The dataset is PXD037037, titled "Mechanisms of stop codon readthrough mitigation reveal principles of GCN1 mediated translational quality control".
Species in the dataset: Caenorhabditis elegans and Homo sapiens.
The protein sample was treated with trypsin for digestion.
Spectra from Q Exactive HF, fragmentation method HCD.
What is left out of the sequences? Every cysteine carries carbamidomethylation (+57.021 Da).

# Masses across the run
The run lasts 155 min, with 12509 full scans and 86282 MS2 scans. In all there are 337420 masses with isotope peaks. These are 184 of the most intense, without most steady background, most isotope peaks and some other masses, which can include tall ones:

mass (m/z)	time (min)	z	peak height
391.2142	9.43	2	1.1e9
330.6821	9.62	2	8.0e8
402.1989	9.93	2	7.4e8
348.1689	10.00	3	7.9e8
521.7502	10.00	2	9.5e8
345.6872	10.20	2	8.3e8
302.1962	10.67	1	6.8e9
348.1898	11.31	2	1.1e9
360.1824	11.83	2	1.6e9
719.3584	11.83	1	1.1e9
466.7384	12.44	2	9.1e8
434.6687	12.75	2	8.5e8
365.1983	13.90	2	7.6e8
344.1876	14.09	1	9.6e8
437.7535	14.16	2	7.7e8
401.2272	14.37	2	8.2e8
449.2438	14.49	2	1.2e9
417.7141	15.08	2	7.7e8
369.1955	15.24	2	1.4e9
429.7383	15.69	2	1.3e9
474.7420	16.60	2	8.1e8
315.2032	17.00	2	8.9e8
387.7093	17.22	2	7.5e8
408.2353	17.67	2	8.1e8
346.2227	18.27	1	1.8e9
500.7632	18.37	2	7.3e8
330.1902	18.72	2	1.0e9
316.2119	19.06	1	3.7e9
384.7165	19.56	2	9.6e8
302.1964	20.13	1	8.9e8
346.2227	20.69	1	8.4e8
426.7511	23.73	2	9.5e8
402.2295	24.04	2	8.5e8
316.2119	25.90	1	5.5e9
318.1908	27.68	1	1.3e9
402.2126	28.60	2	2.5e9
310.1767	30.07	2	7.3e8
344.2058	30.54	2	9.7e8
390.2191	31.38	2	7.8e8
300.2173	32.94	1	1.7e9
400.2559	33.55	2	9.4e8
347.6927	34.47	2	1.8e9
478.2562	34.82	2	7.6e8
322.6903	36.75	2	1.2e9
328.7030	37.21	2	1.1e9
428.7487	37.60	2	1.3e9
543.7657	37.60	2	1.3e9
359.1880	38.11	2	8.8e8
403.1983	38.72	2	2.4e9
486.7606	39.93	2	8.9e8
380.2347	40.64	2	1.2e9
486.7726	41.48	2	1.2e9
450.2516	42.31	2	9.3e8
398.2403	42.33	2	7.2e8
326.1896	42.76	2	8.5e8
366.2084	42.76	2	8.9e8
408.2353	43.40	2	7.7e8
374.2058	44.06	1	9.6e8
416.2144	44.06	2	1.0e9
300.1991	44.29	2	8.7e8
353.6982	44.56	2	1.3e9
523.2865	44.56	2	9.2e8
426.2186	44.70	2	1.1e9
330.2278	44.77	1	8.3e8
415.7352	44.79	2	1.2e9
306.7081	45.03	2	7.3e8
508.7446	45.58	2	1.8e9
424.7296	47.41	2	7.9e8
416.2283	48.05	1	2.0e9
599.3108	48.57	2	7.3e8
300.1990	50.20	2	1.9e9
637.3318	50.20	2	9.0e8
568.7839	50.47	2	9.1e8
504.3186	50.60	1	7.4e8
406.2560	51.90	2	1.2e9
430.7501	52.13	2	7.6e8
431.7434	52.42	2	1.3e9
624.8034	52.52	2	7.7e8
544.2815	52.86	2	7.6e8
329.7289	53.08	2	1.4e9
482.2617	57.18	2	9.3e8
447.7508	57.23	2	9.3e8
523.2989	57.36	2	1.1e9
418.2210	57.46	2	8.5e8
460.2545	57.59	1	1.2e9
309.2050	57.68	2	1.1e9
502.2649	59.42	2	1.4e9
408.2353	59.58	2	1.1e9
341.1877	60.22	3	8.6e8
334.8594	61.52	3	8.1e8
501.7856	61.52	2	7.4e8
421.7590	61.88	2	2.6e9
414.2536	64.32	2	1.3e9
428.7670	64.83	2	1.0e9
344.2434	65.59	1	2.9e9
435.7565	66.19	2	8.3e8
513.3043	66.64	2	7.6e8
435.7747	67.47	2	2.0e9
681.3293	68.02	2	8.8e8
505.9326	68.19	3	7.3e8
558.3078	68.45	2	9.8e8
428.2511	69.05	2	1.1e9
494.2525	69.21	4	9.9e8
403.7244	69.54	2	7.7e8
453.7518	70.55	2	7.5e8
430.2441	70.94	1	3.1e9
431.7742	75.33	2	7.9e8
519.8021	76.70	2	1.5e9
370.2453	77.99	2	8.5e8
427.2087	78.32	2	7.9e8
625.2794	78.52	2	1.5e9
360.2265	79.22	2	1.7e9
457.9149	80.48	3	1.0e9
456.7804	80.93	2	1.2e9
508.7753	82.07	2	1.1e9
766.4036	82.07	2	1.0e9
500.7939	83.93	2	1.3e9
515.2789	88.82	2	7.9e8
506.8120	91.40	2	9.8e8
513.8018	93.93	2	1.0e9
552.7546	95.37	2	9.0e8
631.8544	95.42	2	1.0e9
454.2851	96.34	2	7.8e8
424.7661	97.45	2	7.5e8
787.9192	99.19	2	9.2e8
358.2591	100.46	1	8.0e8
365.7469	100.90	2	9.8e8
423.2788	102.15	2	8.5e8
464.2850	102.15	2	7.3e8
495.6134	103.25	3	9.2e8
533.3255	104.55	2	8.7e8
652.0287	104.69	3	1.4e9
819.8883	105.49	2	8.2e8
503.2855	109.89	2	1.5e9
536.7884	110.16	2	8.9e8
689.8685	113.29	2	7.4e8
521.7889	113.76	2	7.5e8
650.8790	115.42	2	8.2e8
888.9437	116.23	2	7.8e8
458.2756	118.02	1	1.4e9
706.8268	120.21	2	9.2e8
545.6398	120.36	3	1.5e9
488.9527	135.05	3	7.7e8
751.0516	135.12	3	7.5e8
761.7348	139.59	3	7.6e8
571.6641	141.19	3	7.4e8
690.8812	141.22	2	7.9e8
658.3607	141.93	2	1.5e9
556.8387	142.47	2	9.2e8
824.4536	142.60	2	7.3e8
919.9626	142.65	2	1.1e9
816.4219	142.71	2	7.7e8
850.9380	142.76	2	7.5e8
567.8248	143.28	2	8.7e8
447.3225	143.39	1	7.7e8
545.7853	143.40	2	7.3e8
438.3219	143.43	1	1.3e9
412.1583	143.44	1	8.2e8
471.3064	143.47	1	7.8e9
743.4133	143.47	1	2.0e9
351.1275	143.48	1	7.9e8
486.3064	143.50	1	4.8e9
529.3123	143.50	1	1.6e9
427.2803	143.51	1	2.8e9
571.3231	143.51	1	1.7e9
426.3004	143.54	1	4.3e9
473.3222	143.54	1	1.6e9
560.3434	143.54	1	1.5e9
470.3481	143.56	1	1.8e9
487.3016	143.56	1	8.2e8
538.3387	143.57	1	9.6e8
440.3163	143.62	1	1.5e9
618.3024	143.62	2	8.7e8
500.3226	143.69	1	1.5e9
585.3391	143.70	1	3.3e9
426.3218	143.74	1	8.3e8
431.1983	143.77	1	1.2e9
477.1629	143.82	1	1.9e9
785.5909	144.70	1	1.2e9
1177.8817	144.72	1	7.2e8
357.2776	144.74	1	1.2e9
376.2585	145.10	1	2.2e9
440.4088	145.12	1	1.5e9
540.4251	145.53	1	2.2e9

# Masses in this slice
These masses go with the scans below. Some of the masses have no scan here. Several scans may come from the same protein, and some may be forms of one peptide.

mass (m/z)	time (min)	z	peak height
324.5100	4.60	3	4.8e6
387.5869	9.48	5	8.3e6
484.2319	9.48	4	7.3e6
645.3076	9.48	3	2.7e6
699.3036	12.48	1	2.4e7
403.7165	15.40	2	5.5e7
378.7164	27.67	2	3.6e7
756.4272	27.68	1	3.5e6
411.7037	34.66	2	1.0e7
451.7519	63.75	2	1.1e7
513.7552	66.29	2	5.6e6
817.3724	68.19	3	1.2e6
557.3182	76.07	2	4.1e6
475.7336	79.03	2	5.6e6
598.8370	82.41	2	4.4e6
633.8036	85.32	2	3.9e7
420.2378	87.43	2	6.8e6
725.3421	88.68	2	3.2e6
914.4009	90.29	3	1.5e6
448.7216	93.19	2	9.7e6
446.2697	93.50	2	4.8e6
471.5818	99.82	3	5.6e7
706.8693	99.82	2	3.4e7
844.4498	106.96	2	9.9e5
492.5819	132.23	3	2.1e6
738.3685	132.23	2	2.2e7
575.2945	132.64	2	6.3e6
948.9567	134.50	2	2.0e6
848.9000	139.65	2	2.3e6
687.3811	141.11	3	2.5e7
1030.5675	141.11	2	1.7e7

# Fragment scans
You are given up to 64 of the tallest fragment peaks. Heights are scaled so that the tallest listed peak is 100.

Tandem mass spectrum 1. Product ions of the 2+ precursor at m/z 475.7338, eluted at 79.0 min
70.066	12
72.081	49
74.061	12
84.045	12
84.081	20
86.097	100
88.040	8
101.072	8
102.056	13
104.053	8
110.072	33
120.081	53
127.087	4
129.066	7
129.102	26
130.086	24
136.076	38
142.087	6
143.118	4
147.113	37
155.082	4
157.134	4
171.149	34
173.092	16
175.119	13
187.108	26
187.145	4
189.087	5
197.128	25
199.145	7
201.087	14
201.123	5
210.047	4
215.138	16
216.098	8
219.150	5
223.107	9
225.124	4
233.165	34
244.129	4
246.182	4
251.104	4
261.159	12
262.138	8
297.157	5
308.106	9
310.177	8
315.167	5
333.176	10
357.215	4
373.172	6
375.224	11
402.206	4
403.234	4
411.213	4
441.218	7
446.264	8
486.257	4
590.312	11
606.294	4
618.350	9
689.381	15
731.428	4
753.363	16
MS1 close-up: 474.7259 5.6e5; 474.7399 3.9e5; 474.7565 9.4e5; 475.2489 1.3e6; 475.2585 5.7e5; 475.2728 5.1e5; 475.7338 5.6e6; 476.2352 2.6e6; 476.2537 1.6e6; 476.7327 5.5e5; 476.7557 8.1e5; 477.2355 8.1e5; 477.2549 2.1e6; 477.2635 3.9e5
Best candidate: unassigned

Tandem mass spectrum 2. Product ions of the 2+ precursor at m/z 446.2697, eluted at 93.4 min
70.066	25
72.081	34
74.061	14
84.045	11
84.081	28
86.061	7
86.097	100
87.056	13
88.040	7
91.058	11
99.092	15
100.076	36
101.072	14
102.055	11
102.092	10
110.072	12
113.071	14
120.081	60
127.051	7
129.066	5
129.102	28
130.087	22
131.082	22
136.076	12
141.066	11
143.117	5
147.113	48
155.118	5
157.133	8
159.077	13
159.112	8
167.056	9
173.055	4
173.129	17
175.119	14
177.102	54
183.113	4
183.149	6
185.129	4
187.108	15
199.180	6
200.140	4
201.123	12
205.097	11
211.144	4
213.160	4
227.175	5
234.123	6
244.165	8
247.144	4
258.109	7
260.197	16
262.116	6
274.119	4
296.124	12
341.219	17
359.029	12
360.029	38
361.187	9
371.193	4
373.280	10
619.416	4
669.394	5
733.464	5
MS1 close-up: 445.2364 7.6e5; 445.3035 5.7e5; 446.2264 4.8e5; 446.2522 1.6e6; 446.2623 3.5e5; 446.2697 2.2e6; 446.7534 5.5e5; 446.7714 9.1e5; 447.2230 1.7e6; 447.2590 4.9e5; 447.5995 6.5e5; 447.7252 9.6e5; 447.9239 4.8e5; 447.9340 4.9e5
Best candidate: GTNFVLLK
Match confidence: high
Not ruled out: none
Protein: Phosphoribosyltransferase domain-containing protein (C47B2.2, Q9U3L5)
Fragment assignments: {"imm. L/I": 86.097, "imm. F": 120.081, "y1": 147.113, "imm. V": 72.081, "imm. K-NH3": 84.081, "y1-H2O": 129.102, "a2": 131.082, "y1-NH3": 130.087, "y2": 260.197, "imm. T": 74.061, "b2": 159.077, "imm. N": 87.056, "b2-H2O": 141.066, "y3": 373.280, "int. NFV": 361.187, "y6": 733.464, "y5": 619.416}

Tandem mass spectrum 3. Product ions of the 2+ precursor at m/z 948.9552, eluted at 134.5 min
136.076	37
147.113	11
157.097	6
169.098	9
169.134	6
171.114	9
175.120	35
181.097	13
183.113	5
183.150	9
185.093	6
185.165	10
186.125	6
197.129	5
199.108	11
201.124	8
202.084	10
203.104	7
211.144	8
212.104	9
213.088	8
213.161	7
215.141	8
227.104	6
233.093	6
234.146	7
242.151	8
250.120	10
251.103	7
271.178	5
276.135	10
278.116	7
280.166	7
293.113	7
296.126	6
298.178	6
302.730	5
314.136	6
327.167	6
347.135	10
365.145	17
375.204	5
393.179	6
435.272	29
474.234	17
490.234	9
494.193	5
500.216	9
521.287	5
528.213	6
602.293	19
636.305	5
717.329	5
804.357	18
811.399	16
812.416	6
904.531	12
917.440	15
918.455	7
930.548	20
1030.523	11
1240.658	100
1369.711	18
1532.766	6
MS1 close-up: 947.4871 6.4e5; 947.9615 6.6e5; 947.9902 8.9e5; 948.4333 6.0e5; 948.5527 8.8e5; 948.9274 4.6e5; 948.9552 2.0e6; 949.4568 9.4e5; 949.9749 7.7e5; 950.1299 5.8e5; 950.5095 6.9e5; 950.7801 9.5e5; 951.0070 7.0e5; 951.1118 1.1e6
Best candidate: YSNYEPLLISDTYYR
Match confidence: very high
Not ruled out: none
Protein: Protein hsr-9 (hsr-9, Q7JKP6)
Fragment assignments: {"y10": 1240.658, "imm. Y": 136.076, "y1": 175.120, "y4": 602.293, "y11": 1369.711, "y6": 804.357, "b3": 365.145, "y7": 917.440, "y8": 1030.523, "int. EP-CO": 199.108, "int. SN": 202.084, "b3-H2O": 347.135, "int. NY-CO": 250.120, "int. PL-CO": 183.150, "a4": 500.216, "int. PL": 211.144, "int. IS": 201.124, "b2": 251.103, "int. YE": 293.113, "int. NY": 278.116, "int. EP": 227.104, "b2-H2O": 233.093, "b4": 528.213, "y12": 1532.766, "int. SNYE": 494.193, "y5": 717.329, "int. IS-H2O": 183.113}

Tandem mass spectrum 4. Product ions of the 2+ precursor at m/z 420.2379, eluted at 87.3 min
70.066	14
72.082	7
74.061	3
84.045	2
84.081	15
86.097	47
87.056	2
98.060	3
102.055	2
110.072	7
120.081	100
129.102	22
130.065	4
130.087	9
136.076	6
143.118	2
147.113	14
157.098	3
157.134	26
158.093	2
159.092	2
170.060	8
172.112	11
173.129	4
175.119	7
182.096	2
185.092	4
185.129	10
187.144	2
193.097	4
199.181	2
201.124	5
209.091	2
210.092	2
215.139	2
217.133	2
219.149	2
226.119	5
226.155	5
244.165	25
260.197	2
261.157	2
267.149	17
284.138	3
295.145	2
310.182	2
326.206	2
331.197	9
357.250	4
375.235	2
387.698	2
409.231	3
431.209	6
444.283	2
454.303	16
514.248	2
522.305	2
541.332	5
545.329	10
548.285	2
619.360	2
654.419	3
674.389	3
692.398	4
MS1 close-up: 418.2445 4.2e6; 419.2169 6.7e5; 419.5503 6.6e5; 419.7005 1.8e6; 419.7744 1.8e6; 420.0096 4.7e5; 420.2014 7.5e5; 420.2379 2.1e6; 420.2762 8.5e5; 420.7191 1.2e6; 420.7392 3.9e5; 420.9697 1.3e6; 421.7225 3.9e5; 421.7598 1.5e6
Best candidate: FFTLSPK
Match confidence: very high
Not ruled out: none
Protein: Small ribosomal subunit protein uS9m (mrps-9, P34388)
Fragment assignments: {"imm. F": 120.081, "imm. L/I": 86.097, "y2": 244.165, "y1-H2O": 129.102, "a2": 267.149, "imm. K-NH3": 84.081, "y1": 147.113, "imm. P": 70.066, "y5": 545.329, "y1-NH3": 130.087, "y3": 331.197, "y2-H2O": 226.155, "int. LS": 201.124, "int. LS-CO": 173.129, "int. SP": 185.092, "y6": 692.398, "int. SP-CO": 157.098, "imm. T": 74.061, "y6-H2O": 674.389, "int. TL": 215.139, "b2": 295.145, "int. TL-CO": 187.144, "y4": 444.283}

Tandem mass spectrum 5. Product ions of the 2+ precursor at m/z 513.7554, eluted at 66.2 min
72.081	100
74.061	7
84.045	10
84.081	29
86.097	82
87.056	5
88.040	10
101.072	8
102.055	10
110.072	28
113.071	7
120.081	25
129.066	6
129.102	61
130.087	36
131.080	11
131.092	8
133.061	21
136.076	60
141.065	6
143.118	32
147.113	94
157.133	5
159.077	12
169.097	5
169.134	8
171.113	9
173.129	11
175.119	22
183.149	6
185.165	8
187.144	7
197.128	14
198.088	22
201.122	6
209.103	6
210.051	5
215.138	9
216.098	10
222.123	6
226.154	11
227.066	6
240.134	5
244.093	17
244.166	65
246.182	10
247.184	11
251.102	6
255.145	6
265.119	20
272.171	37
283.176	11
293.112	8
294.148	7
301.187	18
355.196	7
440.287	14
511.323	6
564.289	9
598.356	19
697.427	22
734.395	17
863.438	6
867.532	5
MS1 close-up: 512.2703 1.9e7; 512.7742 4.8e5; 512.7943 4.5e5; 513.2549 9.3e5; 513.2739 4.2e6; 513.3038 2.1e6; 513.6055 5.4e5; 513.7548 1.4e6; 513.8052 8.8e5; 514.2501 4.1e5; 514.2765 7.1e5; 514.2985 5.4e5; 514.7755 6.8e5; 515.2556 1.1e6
Best candidate: YEGIQFNR
Match confidence: low
Not ruled out: none
Protein: Phosphoribosyltransferase domain-containing protein (C47B2.2, Q9U3L5), if the peptide is right
Fragment assignments: {"imm. L/I": 86.097, "imm. Y": 136.076, "imm. F": 120.081, "y1": 175.119, "a2": 265.119, "y6": 734.395, "imm. E-H2O": 84.045, "imm. E": 102.055, "y4": 564.289, "b2": 293.112, "imm. Q": 101.072, "y7": 863.438, "imm. N": 87.056}
Probable second peptide in the scan: GTGIVSAPVPK [z=2] - y1 147.113, b2 159.077, b3 216.098, y2 244.166, y4 440.287, y5 511.323, y6 598.356, y7 697.427, y9 867.532

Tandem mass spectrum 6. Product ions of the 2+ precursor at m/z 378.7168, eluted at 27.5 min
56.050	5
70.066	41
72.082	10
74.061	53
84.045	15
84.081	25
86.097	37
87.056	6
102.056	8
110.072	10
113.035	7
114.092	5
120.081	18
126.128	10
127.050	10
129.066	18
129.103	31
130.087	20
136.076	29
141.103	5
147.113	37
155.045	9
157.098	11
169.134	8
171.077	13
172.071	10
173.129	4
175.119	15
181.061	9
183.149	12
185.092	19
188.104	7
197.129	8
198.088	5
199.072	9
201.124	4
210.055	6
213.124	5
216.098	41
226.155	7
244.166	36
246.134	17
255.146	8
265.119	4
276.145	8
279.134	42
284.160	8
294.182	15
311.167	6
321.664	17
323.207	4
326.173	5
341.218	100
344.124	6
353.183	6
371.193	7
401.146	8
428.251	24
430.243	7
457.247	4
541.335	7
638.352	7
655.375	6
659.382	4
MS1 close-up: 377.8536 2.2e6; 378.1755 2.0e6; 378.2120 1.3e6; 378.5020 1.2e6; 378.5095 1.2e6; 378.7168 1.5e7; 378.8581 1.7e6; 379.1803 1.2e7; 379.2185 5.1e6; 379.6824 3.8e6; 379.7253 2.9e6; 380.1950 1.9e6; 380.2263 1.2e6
Best candidate: TNLSPPK
Match confidence: very high
Not ruled out: none
Protein: MICOS complex subunit MIC27 (moma-1, Q21154)
Fragment assignments: {"y3": 341.218, "a1": 74.061, "imm. P": 70.066, "b2": 216.098, "y1": 147.113, "imm. L/I": 86.097, "y2": 244.166, "y1-H2O": 129.103, "imm. K-NH3": 84.081, "y4": 428.251, "y1-NH3": 130.087, "int. SP": 185.092, "int. SP-CO": 157.098, "b2-NH3": 199.072, "y6-NH3": 638.352, "y5": 541.335, "y2-H2O": 226.155, "a2": 188.104, "imm. N": 87.056, "y6": 655.375, "b2-H2O": 198.088, "int. LS": 201.124, "y3-H2O": 323.207, "int. LS-CO": 173.129}

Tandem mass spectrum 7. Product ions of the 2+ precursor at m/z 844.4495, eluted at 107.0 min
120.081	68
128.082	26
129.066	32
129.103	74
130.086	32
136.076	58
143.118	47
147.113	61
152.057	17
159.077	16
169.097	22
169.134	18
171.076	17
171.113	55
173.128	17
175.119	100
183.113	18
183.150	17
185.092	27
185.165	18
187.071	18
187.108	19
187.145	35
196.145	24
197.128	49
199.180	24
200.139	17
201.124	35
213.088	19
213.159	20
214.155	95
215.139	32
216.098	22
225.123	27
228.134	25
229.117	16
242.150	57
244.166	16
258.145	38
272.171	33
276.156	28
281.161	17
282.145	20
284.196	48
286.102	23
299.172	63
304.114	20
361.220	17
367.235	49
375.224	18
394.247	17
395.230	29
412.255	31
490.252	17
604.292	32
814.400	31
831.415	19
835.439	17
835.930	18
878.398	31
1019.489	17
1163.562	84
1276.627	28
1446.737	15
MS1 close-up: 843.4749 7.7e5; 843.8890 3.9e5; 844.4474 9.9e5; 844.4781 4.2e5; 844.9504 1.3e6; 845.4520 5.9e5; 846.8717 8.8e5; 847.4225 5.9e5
Best candidate: QIGLIGSSTNLNDVEK
Match confidence: very high
Not ruled out: none
Protein: Cation transporting ATPase (catp-1, G5EBE7)
Fragment assignments: {"a2": 214.155, "y11": 1163.562, "y1-H2O": 129.103, "b3": 299.172, "y1": 147.113, "b2": 242.150, "int. IGL": 284.196, "y2-H2O": 258.145, "y1-NH3": 130.086, "y5": 604.292, "b4": 412.255, "y7-NH3": 814.400, "b4-NH3": 395.230, "y2": 276.156, "y12": 1276.627, "b2-NH3": 225.123, "b3-NH3": 282.145, "y7": 831.415, "y3": 375.224, "precursor-NH3(2+)": 835.930, "y9": 1019.489, "y4": 490.252, "precursor-H2O(2+)": 835.439, "b3-H2O": 281.161, "b4-H2O": 394.247, "y14": 1446.737}

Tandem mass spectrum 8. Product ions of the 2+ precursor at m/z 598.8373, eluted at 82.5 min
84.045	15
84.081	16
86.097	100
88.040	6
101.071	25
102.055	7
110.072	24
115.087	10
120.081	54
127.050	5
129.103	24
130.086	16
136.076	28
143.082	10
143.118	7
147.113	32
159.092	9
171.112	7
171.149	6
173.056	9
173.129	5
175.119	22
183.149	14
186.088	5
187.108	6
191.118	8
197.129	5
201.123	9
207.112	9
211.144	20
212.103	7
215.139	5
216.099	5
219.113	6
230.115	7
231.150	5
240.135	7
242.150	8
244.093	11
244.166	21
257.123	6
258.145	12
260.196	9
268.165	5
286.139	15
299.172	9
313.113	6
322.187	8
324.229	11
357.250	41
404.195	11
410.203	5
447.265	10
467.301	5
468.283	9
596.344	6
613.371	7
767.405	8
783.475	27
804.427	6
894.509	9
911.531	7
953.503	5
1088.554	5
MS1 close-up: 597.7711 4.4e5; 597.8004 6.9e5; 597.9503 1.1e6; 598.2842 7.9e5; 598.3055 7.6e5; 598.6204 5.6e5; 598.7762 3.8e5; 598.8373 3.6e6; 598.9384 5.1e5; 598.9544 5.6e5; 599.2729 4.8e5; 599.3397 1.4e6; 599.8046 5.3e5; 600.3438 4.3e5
Best candidate: DGLQGIQQPLK
Match confidence: very high
Not ruled out: none
Protein: PID domain-containing protein (CELE_R148.5, H2KZA6)
Fragment assignments: {"imm. L/I": 86.097, "y3": 357.250, "y1": 147.113, "y7": 783.475, "imm. Q": 101.071, "y1-H2O": 129.103, "imm. K-NH3": 84.081, "y1-NH3": 130.086, "b3": 286.139, "imm. Q-NH3": 84.045, "a3": 258.145, "y8-NH3": 894.509, "y4-NH3": 468.283, "b2": 173.056, "y2": 260.196, "int. GLQ": 299.172, "y5": 613.371, "y8": 911.531, "y5-NH3": 596.344, "a1": 88.040, "y4-H2O": 467.301}

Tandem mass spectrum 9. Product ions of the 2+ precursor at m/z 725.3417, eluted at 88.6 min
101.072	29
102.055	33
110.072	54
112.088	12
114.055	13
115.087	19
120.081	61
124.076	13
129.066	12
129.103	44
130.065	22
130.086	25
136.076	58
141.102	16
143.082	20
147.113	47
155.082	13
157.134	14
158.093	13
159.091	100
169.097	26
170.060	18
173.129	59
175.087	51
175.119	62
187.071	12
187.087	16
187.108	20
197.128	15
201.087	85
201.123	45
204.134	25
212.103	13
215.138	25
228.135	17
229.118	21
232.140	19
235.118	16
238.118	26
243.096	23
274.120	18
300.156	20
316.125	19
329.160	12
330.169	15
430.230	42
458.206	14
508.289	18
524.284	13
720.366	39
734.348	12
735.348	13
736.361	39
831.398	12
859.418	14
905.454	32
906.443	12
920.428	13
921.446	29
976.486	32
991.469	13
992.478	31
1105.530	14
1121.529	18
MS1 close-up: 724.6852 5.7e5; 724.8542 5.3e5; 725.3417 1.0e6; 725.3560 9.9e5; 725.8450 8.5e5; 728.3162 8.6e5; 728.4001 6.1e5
Best candidate: AAWEAGQP[Oxidation]DYLGR
Match confidence: low
Not ruled out: AAW[Oxidation]EAGQPDYLGR (very low)
Protein: Glycogenin-1 (gyg-1, H2KYQ5), if the peptide is right
Fragment assignments for the first candidate: {"imm. W": 159.091, "y1": 175.119, "imm. Y": 136.076, "y6": 736.361, "imm. E": 102.055, "y9": 992.478, "y8": 921.446, "imm. Q": 101.072, "b2": 143.082, "y2": 232.140, "a2": 115.087, "y4": 508.289, "y10": 1121.529, "b4": 458.206, "y1-NH3": 158.093, "b3": 329.160, "imm. R-NH3": 112.088}

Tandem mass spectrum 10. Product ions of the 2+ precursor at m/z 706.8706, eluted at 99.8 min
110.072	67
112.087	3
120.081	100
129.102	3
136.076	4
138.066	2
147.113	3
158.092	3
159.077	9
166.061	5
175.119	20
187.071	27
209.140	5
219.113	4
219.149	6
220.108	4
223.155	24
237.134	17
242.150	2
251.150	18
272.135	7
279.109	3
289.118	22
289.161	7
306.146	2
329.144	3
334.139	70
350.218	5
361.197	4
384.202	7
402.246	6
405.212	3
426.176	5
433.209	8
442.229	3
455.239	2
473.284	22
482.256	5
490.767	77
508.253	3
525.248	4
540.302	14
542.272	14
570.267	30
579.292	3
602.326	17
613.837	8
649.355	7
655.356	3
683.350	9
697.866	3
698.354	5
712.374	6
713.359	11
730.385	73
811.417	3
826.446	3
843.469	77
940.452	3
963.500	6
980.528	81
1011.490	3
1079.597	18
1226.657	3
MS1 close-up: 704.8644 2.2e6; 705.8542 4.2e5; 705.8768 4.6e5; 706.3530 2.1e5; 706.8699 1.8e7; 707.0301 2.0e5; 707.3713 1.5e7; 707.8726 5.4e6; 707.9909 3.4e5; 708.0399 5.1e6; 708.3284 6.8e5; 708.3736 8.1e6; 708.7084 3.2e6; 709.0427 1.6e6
Best candidate: DAFVHIQEALNR
Match confidence: very high
Not ruled out: none
Protein: Glycogenin-1 (gyg-1, H2KYQ5)
Fragment assignments: {"imm. F": 120.081, "y8": 980.528, "y7": 843.469, "y8(2+)": 490.767, "y6": 730.385, "b3": 334.139, "imm. H": 110.072, "b5": 570.267, "b2": 187.071, "int. HI-CO": 223.155, "y4": 473.284, "y1": 175.119, "int. HI": 251.150, "y9": 1079.597, "int. VH": 237.134, "y5": 602.326, "y9(2+)": 540.302, "a5": 542.272, "y6-NH3": 713.359, "b6": 683.350, "a2": 159.077, "b4": 433.209, "y10(2+)": 613.837, "int. FVH": 384.202, "y11(2+)": 649.355, "y2": 289.161, "y2-NH3": 272.135, "y8-NH3": 963.500, "y6-H2O": 712.374, "y3": 402.246, "y8-NH3(2+)": 482.256, "precursor-NH3(2+)": 698.354, "int. VH-CO": 209.140, "int. VHI": 350.218, "int. AF": 219.113, "b9": 1011.490, "b8": 940.452, "int. HIQE": 508.253, "int. IQEA": 442.229, "a4": 405.212, "imm. R-NH3": 112.087, "b7": 811.417, "y7-NH3": 826.446, "a6": 655.356, "precursor-H2O(2+)": 697.866, "y1-NH3": 158.092, "int. QEA": 329.144, "y10": 1226.657, "int. IQ": 242.150, "int. AFVH": 455.239, "a3": 306.146}

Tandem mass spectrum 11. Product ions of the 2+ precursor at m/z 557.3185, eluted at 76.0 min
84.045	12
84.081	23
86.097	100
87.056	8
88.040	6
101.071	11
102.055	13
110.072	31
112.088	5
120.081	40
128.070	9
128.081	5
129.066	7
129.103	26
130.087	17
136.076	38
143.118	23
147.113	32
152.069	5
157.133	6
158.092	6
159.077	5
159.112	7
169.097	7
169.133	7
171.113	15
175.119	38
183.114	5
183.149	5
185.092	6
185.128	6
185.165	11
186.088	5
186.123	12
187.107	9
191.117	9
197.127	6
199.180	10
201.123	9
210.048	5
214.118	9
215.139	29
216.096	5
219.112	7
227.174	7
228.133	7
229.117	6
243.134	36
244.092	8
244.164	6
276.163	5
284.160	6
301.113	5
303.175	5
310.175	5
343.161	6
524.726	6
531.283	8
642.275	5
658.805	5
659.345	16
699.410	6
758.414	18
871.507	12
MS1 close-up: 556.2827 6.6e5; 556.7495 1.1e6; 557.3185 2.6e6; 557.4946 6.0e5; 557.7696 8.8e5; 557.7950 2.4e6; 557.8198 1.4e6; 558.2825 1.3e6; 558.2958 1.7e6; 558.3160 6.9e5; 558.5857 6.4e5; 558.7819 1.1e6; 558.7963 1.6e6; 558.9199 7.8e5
Best candidate: LEIVQEVQR
Match confidence: very high
Not ruled out: none
Protein: Cation transporting ATPase (catp-1, G5EBE7)
Fragment assignments: {"imm. L/I": 86.097, "y1": 175.119, "b2": 243.134, "a2": 215.139, "y6": 758.414, "y5": 659.345, "imm. E": 102.055, "imm. E-H2O": 84.045, "y7": 871.507, "imm. Q": 101.071, "y4": 531.283, "y1-NH3": 158.092, "imm. R-NH3": 112.088, "y2": 303.175}

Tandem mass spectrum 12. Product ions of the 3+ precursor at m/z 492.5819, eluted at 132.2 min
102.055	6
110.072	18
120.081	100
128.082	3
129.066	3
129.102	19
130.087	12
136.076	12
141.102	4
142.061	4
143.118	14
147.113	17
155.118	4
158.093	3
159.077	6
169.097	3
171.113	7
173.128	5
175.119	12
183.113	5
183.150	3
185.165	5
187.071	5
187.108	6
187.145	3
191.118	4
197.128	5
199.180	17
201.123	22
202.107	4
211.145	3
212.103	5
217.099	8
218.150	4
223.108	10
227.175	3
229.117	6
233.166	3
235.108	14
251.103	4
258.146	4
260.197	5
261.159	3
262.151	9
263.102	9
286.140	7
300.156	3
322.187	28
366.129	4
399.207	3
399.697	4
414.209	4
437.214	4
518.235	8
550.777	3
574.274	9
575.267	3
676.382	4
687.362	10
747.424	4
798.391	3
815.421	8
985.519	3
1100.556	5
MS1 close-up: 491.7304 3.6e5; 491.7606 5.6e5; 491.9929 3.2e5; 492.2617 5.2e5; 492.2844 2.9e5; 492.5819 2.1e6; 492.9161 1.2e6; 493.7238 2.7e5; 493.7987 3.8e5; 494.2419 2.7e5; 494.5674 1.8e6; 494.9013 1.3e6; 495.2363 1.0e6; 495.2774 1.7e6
Best candidate: FDIDGLQLHDFR
Match confidence: very high
Not ruled out: none
Protein: Small ribosomal subunit protein uS9m (mrps-9, P34388)
Fragment assignments: {"imm. F": 120.081, "y2": 322.187, "int. DI-CO": 201.123, "imm. H": 110.072, "int. GL-CO": 143.118, "a2": 235.108, "y1": 175.119, "y5": 687.362, "b2": 263.102, "y4": 574.274, "y6": 815.421, "int. IDG": 286.140, "int. GL": 171.113, "int. DI": 229.117, "y9": 1100.556, "y3": 437.214, "y6-NH3(2+)": 399.697, "y9(2+)": 550.777, "y6-NH3": 798.391, "y1-NH3": 158.093, "y8": 985.519, "y6-H2O(2+)": 399.207}

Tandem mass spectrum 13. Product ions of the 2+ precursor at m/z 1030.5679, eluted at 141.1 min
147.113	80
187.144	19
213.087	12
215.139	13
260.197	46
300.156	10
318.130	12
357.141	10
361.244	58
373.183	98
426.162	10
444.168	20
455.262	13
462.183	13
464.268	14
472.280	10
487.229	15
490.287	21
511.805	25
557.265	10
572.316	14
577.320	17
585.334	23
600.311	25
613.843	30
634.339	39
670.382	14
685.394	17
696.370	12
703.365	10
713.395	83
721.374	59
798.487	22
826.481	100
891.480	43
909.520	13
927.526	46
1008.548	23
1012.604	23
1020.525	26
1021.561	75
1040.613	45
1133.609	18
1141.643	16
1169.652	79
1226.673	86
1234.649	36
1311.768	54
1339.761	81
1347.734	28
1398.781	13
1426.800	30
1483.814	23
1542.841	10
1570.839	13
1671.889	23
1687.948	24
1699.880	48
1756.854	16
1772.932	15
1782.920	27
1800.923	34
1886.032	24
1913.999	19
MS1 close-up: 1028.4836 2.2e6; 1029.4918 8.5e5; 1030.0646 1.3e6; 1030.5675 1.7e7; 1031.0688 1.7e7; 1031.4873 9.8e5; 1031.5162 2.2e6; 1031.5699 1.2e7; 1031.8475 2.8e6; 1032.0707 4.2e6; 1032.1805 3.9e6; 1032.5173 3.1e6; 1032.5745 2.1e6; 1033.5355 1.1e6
Best candidate: RTDNLIITLEGISGSETIK
Match confidence: very high
Not ruled out: none
Protein: Probable very-long-chain enoyl-CoA reductase art-1 (art-1, Q9N5Y2)
Fragment assignments: {"b7": 826.481, "b3": 373.183, "b11": 1226.673, "b6": 713.395, "b12": 1339.761, "y1": 147.113, "b10": 1169.652, "precursor-H2O(2+)": 1021.561, "y7": 721.374, "y3": 361.244, "a12": 1311.768, "b16": 1699.880, "b8": 927.526, "y2": 260.197, "b9": 1040.613, "y9": 891.480, "y6": 634.339, "y12": 1234.649, "b17": 1800.923, "b13": 1426.800, "b11(2+)": 613.843, "y13": 1347.734, "b17-H2O": 1782.920, "y10": 1020.525, "b5": 600.311, "b9-H2O(2+)": 511.805, "y16": 1687.948, "y18-H2O": 1886.032, "b10(2+)": 585.334, "a16": 1671.889, "b14": 1483.814, "a7": 798.487, "y4": 490.287, "b18": 1913.999, "int. IT-CO": 187.144, "y11": 1133.609, "y5": 577.320, "b4": 487.229, "a17": 1772.932, "a5": 572.316, "b12(2+)": 670.382, "b15": 1570.839, "int. IT": 215.139, "b8-H2O": 909.520, "int. SET": 318.130, "b6-NH3": 696.370, "int. LEG": 300.156, "y7-H2O": 703.365, "y4-H2O": 472.280, "a15": 1542.841}

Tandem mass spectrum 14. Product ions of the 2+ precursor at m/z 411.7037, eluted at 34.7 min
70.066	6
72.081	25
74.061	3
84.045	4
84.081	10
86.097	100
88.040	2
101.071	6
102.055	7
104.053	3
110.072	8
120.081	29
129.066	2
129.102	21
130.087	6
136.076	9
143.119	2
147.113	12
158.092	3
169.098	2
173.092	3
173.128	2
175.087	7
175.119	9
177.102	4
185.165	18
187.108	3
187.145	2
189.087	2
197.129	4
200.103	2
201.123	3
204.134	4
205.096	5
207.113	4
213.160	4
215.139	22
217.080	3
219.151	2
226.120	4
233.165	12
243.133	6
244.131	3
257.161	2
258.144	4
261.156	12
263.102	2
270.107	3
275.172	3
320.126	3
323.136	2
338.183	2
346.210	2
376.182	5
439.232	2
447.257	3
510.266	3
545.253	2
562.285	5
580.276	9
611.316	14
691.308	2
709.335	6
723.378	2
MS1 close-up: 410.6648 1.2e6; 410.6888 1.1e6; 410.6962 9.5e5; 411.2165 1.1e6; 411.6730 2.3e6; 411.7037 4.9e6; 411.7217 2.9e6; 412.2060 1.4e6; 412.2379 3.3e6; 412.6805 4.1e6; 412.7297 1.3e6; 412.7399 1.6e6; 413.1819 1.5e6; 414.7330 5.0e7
Best candidate: LEGFDNK
Match confidence: low
Not ruled out: none
Protein: Glycine--tRNA ligase (gars-1, Q10039), if the peptide is right
Fragment assignments: {"imm. L/I": 86.097, "imm. F": 120.081, "a2": 215.139, "y1-H2O": 129.102, "y2": 261.156, "y1": 147.113, "imm. K-NH3": 84.081, "y5": 580.276, "imm. E": 102.055, "b2": 243.133, "y1-NH3": 130.087, "int. GF": 205.096, "y3": 376.182, "int. GF-CO": 177.102, "imm. E-H2O": 84.045, "y2-NH3": 244.131, "int. GFD": 320.126, "imm. D": 88.040, "int. FD": 263.102, "y6-H2O": 691.308}

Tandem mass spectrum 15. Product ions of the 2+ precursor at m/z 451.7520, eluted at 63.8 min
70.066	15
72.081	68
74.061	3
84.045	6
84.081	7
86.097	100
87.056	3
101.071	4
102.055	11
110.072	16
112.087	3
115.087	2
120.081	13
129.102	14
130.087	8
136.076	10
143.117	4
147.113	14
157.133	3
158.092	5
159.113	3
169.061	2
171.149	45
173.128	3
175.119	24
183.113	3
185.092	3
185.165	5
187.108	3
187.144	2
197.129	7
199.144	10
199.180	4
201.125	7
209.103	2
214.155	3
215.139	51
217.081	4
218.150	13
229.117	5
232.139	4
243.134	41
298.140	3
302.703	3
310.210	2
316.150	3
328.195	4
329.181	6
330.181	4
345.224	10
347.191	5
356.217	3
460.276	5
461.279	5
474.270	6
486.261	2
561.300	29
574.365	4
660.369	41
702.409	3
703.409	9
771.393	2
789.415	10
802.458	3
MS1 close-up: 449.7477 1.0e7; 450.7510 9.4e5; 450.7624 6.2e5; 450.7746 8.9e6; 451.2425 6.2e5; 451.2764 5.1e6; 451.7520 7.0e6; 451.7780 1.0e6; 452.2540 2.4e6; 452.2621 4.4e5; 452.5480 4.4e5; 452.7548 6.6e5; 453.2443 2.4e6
Best candidate: LEVSELGR
Match confidence: very high
Not ruled out: none
Protein: Glycine--tRNA ligase (gars-1, Q10039)
Fragment assignments: {"imm. L/I": 86.097, "imm. V": 72.081, "a2": 215.139, "b2": 243.134, "y6": 660.369, "y5": 561.300, "y1": 175.119, "imm. E": 102.055, "y3": 345.224, "y7": 789.415, "int. EV-CO": 201.125, "y4": 474.270, "imm. E-H2O": 84.045, "int. EV": 229.117, "y1-NH3": 158.092, "y2": 232.139, "int. SE": 217.081, "y3-NH3": 328.195, "int. VS": 187.108, "imm. R-NH3": 112.087, "int. EVS-H2O": 298.140, "int. EVS": 316.150, "int. VS-CO": 159.113, "y7-H2O": 771.393}

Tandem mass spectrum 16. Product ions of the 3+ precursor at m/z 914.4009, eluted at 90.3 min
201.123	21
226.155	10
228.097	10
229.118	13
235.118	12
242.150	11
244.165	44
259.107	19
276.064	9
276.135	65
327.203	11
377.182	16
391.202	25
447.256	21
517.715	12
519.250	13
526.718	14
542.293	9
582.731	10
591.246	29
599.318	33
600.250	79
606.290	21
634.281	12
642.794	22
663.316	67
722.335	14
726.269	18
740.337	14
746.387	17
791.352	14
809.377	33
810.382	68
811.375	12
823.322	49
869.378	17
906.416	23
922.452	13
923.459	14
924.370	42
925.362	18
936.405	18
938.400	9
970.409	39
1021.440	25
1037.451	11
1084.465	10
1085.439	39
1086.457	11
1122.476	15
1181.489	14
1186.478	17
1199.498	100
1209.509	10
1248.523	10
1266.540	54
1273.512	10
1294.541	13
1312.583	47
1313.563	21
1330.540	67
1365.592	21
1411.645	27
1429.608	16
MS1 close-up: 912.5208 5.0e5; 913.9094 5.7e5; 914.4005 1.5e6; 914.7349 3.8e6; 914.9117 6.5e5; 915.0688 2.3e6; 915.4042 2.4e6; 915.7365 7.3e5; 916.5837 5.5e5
Best candidate: FQTPHEESQDIVGSTDCFGSQM[Oxidation]PK
Match confidence: very high
Not ruled out: none
Protein: Glycogenin-1 (gyg-1, H2KYQ5)
Fragment assignments: {"b10": 1199.498, "b10(2+)": 600.250, "y7": 810.382, "y12": 1330.540, "y6": 663.316, "b2": 276.135, "y12-CH4SO": 1266.540, "b11": 1312.583, "y2": 244.165, "y9": 1085.439, "y8": 970.409, "y6-CH4SO": 599.318, "b10-H2O(2+)": 591.246, "b12": 1411.645, "y3": 391.202, "y9-CH4SO": 1021.440, "y8-CH4SO": 906.416, "int. DI-CO": 201.123, "y5": 606.290, "b2-NH3": 259.107, "y10": 1186.478, "y7-CH4SO": 746.387, "b7": 869.378, "y13": 1429.608, "b3": 377.182, "b6": 740.337, "b6-H2O": 722.335, "b10-H2O": 1181.489, "int. DI": 229.118, "int. PH": 235.118, "y3-CH4SO": 327.203, "y11": 1273.512, "b9": 1084.465, "y2-H2O": 226.155, "y5-CH4SO": 542.293, "b8-H2O": 938.400, "int. DC": 276.064}

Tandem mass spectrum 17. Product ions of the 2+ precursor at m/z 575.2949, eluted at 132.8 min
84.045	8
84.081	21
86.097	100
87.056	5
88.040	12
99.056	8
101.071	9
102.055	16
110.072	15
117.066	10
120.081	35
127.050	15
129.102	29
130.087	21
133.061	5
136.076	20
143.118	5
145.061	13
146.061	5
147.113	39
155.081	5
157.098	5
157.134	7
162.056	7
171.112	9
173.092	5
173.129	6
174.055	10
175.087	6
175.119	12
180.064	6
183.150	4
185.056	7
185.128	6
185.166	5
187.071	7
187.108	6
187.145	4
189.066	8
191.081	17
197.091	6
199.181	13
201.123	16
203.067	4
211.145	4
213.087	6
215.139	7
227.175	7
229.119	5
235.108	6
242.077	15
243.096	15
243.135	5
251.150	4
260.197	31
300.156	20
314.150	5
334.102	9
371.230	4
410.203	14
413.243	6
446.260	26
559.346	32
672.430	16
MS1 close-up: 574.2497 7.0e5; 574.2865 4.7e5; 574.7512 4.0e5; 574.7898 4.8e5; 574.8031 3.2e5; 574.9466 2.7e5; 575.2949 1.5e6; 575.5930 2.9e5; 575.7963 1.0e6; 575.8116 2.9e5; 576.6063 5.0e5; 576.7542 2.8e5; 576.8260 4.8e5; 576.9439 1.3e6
Best candidate: unidentified

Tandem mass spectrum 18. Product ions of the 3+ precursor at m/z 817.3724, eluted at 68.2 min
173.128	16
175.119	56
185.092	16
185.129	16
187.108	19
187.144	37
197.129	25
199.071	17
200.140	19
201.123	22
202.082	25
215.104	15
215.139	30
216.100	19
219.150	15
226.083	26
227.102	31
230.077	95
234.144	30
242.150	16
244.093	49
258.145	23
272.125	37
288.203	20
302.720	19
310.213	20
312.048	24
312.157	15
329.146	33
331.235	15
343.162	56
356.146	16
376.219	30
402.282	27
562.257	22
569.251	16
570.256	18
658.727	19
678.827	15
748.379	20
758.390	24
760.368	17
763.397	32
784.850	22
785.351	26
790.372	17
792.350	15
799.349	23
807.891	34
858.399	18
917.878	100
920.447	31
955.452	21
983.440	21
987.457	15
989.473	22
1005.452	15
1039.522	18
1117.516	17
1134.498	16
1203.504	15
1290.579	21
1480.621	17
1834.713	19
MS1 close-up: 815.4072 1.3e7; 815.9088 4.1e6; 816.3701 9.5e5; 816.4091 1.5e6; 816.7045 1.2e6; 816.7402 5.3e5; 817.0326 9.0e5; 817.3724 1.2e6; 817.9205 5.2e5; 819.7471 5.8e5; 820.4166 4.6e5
Best candidate: LTLASEPEESEEEEDDEDVRK with an M+1 precursor
Match confidence: moderate
Not ruled out: none
Protein: Uncharacterized protein F15G9.1 (F15G9.1, Q10033), if the peptide is right
Fragment assignments: {"y15(2+)": 917.878, "a2": 187.144, "b2": 215.139, "y3": 402.282, "b2-H2O": 197.129, "b3-H2O": 310.213, "y7-H2O": 858.399, "int. EPE": 356.146, "y9": 1134.498, "y8": 1005.452}

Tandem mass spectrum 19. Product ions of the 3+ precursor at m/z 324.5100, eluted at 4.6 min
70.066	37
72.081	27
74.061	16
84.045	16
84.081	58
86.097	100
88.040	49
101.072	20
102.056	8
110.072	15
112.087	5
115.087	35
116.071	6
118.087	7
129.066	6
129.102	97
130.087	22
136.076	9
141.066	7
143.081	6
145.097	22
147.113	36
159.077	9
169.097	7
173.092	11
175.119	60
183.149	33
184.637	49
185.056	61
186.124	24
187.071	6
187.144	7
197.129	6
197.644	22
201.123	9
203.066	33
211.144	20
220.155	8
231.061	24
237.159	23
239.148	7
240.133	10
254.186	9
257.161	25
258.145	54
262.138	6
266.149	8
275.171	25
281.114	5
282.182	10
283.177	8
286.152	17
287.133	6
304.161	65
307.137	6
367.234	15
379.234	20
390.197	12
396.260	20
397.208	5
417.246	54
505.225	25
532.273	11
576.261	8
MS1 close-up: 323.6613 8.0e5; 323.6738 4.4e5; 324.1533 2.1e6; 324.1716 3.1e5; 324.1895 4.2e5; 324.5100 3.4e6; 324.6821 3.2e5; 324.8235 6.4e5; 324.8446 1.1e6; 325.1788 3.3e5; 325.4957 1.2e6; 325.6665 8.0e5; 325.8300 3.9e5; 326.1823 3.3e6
Best candidate: GKPLADDQK
Match confidence: very high
Not ruled out: none
Protein: Probable very-long-chain enoyl-CoA reductase art-1 (art-1, Q9N5Y2)
Fragment assignments: {"imm. L/I": 86.097, "y1-H2O": 129.102, "imm. K-NH3": 84.081, "y2-NH3": 258.145, "imm. D": 88.040, "imm. P": 70.066, "y1": 147.113, "y4": 505.225, "y2": 275.171, "y2-H2O": 257.161, "b2": 186.124, "y1-NH3": 130.087, "imm. Q": 101.072, "b4-NH3": 379.234, "b4": 396.260, "imm. Q-NH3": 84.045, "y1(2+)": 74.061, "y3": 390.197, "int. PLA": 282.182, "b3-NH3": 266.149, "b3": 283.177, "y5": 576.261, "b2-NH3": 169.097, "int. PLAD": 397.208}

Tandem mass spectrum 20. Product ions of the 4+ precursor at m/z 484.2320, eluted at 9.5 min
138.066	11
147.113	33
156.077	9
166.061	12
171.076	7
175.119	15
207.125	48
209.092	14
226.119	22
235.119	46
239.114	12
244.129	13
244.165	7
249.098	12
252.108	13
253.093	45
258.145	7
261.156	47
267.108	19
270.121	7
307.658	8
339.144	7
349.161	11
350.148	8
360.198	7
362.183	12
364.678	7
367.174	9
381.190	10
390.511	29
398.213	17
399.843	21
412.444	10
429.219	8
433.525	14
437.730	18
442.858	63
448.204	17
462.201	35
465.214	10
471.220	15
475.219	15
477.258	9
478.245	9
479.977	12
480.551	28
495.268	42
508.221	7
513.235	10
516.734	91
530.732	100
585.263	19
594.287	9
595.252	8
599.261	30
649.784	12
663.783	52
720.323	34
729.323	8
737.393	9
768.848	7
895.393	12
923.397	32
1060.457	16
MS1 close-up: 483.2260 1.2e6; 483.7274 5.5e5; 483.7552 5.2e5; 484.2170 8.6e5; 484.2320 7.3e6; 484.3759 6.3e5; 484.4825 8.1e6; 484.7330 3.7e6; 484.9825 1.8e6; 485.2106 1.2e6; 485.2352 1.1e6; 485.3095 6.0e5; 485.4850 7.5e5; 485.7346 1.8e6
Best candidate: HDQQREEHHELPHNK
Match confidence: very high
Not ruled out: none
Protein: Glycogenin-1 (gyg-1, H2KYQ5)
Fragment assignments: {"b8(2+)": 530.732, "b10(3+)": 442.858, "b10(2+)": 663.783, "int. PH-CO": 207.125, "y2": 261.156, "int. PH": 235.119, "b2": 253.093, "y4": 495.268, "b7(2+)": 462.201, "b11(2+)": 720.323, "y1": 147.113, "b7": 923.397, "b9(2+)": 599.261, "b11(3+)": 480.551, "b9(3+)": 399.843, "int. EH": 267.108, "y7(2+)": 437.730, "y3": 398.213, "b8": 1060.457, "y2-NH3": 244.129, "int. HN": 252.108, "int. EH-H2O": 249.098, "precursor-NH3(4+)": 479.977, "int. EH-CO": 239.114, "int. PHN": 349.161, "y3-NH3": 381.190, "y4-NH3": 478.245, "y4-H2O": 477.258, "y6": 737.393, "y7-NH3(2+)": 429.219, "b12(2+)": 768.848, "y6-H2O(2+)": 360.198}

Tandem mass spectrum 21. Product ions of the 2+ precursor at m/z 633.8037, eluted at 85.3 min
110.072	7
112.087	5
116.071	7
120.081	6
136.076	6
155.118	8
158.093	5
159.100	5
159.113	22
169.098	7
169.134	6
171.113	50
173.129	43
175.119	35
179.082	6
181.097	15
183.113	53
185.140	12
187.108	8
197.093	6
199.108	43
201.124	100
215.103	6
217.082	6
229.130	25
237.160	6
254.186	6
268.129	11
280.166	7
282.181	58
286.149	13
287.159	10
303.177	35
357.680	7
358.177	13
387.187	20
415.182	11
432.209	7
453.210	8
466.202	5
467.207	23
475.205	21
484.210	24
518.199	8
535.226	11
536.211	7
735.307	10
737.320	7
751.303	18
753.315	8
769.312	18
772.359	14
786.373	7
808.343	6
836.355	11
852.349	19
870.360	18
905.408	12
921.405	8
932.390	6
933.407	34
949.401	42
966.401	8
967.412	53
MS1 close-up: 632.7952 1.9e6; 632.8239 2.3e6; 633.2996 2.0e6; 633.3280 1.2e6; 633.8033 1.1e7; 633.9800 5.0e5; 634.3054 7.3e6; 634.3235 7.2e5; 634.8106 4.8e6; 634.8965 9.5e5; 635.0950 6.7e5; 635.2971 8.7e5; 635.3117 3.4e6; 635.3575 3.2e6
Best candidate: no peptide assigned

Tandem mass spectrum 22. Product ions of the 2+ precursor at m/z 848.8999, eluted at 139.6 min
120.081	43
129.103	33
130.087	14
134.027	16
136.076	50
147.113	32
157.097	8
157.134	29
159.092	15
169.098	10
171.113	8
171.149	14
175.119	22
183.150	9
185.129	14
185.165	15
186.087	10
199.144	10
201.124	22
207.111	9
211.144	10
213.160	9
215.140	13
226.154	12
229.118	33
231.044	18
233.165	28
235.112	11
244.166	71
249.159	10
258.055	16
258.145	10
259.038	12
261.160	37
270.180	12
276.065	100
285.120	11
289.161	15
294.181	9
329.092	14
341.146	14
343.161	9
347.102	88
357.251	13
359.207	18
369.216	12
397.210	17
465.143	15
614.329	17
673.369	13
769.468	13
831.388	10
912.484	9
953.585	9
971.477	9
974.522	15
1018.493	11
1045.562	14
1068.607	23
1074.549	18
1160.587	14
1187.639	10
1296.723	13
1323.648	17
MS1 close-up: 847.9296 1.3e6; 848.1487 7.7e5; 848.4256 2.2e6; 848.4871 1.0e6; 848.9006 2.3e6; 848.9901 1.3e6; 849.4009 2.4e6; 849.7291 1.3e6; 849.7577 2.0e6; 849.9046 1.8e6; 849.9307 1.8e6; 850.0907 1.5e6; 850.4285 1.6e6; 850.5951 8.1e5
Best candidate: CN[Deamidated]AYLTEEWTALPK
Match confidence: very high
Not ruled out: none
Protein: MICOS complex subunit MIC27 (moma-1, Q21154)
Fragment assignments: {"b2": 276.065, "b3": 347.102, "y2": 244.166, "imm. Y": 136.076, "y1-H2O": 129.103, "y1": 147.113, "y9": 1074.549, "b2-H2O": 258.055, "imm. W": 159.092, "y1-NH3": 130.087, "b3-H2O": 329.092, "y3": 357.251, "y2-H2O": 226.154, "b2-NH3": 259.038, "y10": 1187.639}

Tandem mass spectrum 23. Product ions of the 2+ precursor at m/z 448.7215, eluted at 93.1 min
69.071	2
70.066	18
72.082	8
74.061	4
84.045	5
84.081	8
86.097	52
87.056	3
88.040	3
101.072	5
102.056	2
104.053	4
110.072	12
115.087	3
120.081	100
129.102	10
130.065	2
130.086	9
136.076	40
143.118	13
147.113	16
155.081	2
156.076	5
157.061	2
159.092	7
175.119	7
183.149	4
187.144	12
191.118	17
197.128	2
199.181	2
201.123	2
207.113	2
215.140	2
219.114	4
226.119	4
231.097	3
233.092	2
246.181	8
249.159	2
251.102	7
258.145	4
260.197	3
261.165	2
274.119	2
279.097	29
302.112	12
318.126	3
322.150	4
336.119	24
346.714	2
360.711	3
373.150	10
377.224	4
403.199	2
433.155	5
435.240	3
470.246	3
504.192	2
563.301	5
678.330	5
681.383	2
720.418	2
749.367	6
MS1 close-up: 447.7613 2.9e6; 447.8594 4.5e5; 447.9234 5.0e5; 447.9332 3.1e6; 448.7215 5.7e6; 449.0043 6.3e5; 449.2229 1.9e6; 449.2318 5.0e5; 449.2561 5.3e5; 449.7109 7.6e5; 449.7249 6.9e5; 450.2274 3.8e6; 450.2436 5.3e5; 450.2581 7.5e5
Best candidate: FADWMVK
Match confidence: very high
Not ruled out: none
Protein: Glycine--tRNA ligase (gars-1, Q10039)
Fragment assignments: {"imm. F": 120.081, "a2": 191.118, "y1": 147.113, "int. ADW": 373.150, "y1-H2O": 129.102, "y1-NH3": 130.086, "imm. V": 72.082, "y2": 246.181, "imm. K-NH3": 84.081, "imm. W": 159.092, "y6": 749.367, "y5": 678.330, "int. DWM": 433.155, "y4": 563.301, "b2": 219.114, "y3": 377.224, "imm. M": 104.053, "imm. D": 88.040, "int. ADWM": 504.192}

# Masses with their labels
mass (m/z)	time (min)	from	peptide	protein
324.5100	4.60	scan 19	GKPLADDQK	art-1
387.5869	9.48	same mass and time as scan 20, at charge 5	HDQQREEHHELPHNK	gyg-1
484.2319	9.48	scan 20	HDQQREEHHELPHNK	gyg-1
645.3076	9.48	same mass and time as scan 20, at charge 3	HDQQREEHHELPHNK	gyg-1
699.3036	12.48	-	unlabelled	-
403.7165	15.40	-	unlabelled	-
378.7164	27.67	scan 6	TNLSPPK	moma-1
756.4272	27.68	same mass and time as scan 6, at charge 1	TNLSPPK	moma-1
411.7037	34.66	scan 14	LEGFDNK (uncertain)	gars-1, if the peptide is right
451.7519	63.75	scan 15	LEVSELGR	gars-1
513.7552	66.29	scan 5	YEGIQFNR (uncertain)	C47B2.2, if the peptide is right
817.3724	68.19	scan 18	LTLASEPEESEEEEDDEDVRK with an M+1 precursor (uncertain)	F15G9.1, if the peptide is right
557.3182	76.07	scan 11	LEIVQEVQR	catp-1
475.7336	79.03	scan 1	unlabelled	-
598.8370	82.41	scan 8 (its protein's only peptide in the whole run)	DGLQGIQQPLK	PID domain-containing protein (H2KZA6) (rests on one peptide)
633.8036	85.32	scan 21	unlabelled	-
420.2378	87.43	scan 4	FFTLSPK	mrps-9
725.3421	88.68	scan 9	AAWEAGQP[Oxidation]DYLGR (only a guess)	gyg-1, if the peptide is right
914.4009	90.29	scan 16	FQTPHEESQDIVGSTDCFGSQM[Oxidation]PK	gyg-1
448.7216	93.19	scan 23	FADWMVK	gars-1
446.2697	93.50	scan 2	GTNFVLLK	C47B2.2
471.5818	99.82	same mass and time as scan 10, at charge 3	DAFVHIQEALNR	gyg-1
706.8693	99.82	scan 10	DAFVHIQEALNR	gyg-1
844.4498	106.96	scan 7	QIGLIGSSTNLNDVEK	catp-1
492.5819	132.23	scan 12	FDIDGLQLHDFR	mrps-9
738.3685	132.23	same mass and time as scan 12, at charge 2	FDIDGLQLHDFR	mrps-9
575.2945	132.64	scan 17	unlabelled	-
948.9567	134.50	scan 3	YSNYEPLLISDTYYR	hsr-9
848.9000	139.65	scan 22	CN[Deamidated]AYLTEEWTALPK	moma-1
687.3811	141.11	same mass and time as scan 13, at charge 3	RTDNLIITLEGISGSETIK	art-1
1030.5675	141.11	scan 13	RTDNLIITLEGISGSETIK	art-1

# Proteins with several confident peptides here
- Scans 4 and 12: 2 peptides of Small ribosomal subunit protein uS9m (mrps-9, P34388). These scans cover residues 126-132 and 274-285 of its 392 residues.
- Scans 6 and 22: 2 peptides of MICOS complex subunit MIC27 (moma-1, Q21154). These scans cover residues 109-122 and 195-201 of its 201 residues.
- Scans 7 and 11: 2 peptides of Cation transporting ATPase (catp-1, G5EBE7). These scans cover residues 742-757 and 798-806 of its 1121 residues.
- Scans 10, 16 and 20: 3 peptides of Glycogenin-1 (gyg-1, H2KYQ5). These scans cover residues 319-357 and 414-425 of its 429 residues. Scan 9 may belong here too.
- Scans 13 and 19: 2 peptides of Probable very-long-chain enoyl-CoA reductase art-1 (art-1, Q9N5Y2). These scans cover residues 12-30 and 56-64 of its 308 residues.
- Scans 15 and 23: 2 peptides of Glycine--tRNA ligase (gars-1, Q10039). These scans cover residues 208-214 and 707-714 of its 742 residues. Scan 14 may belong here too.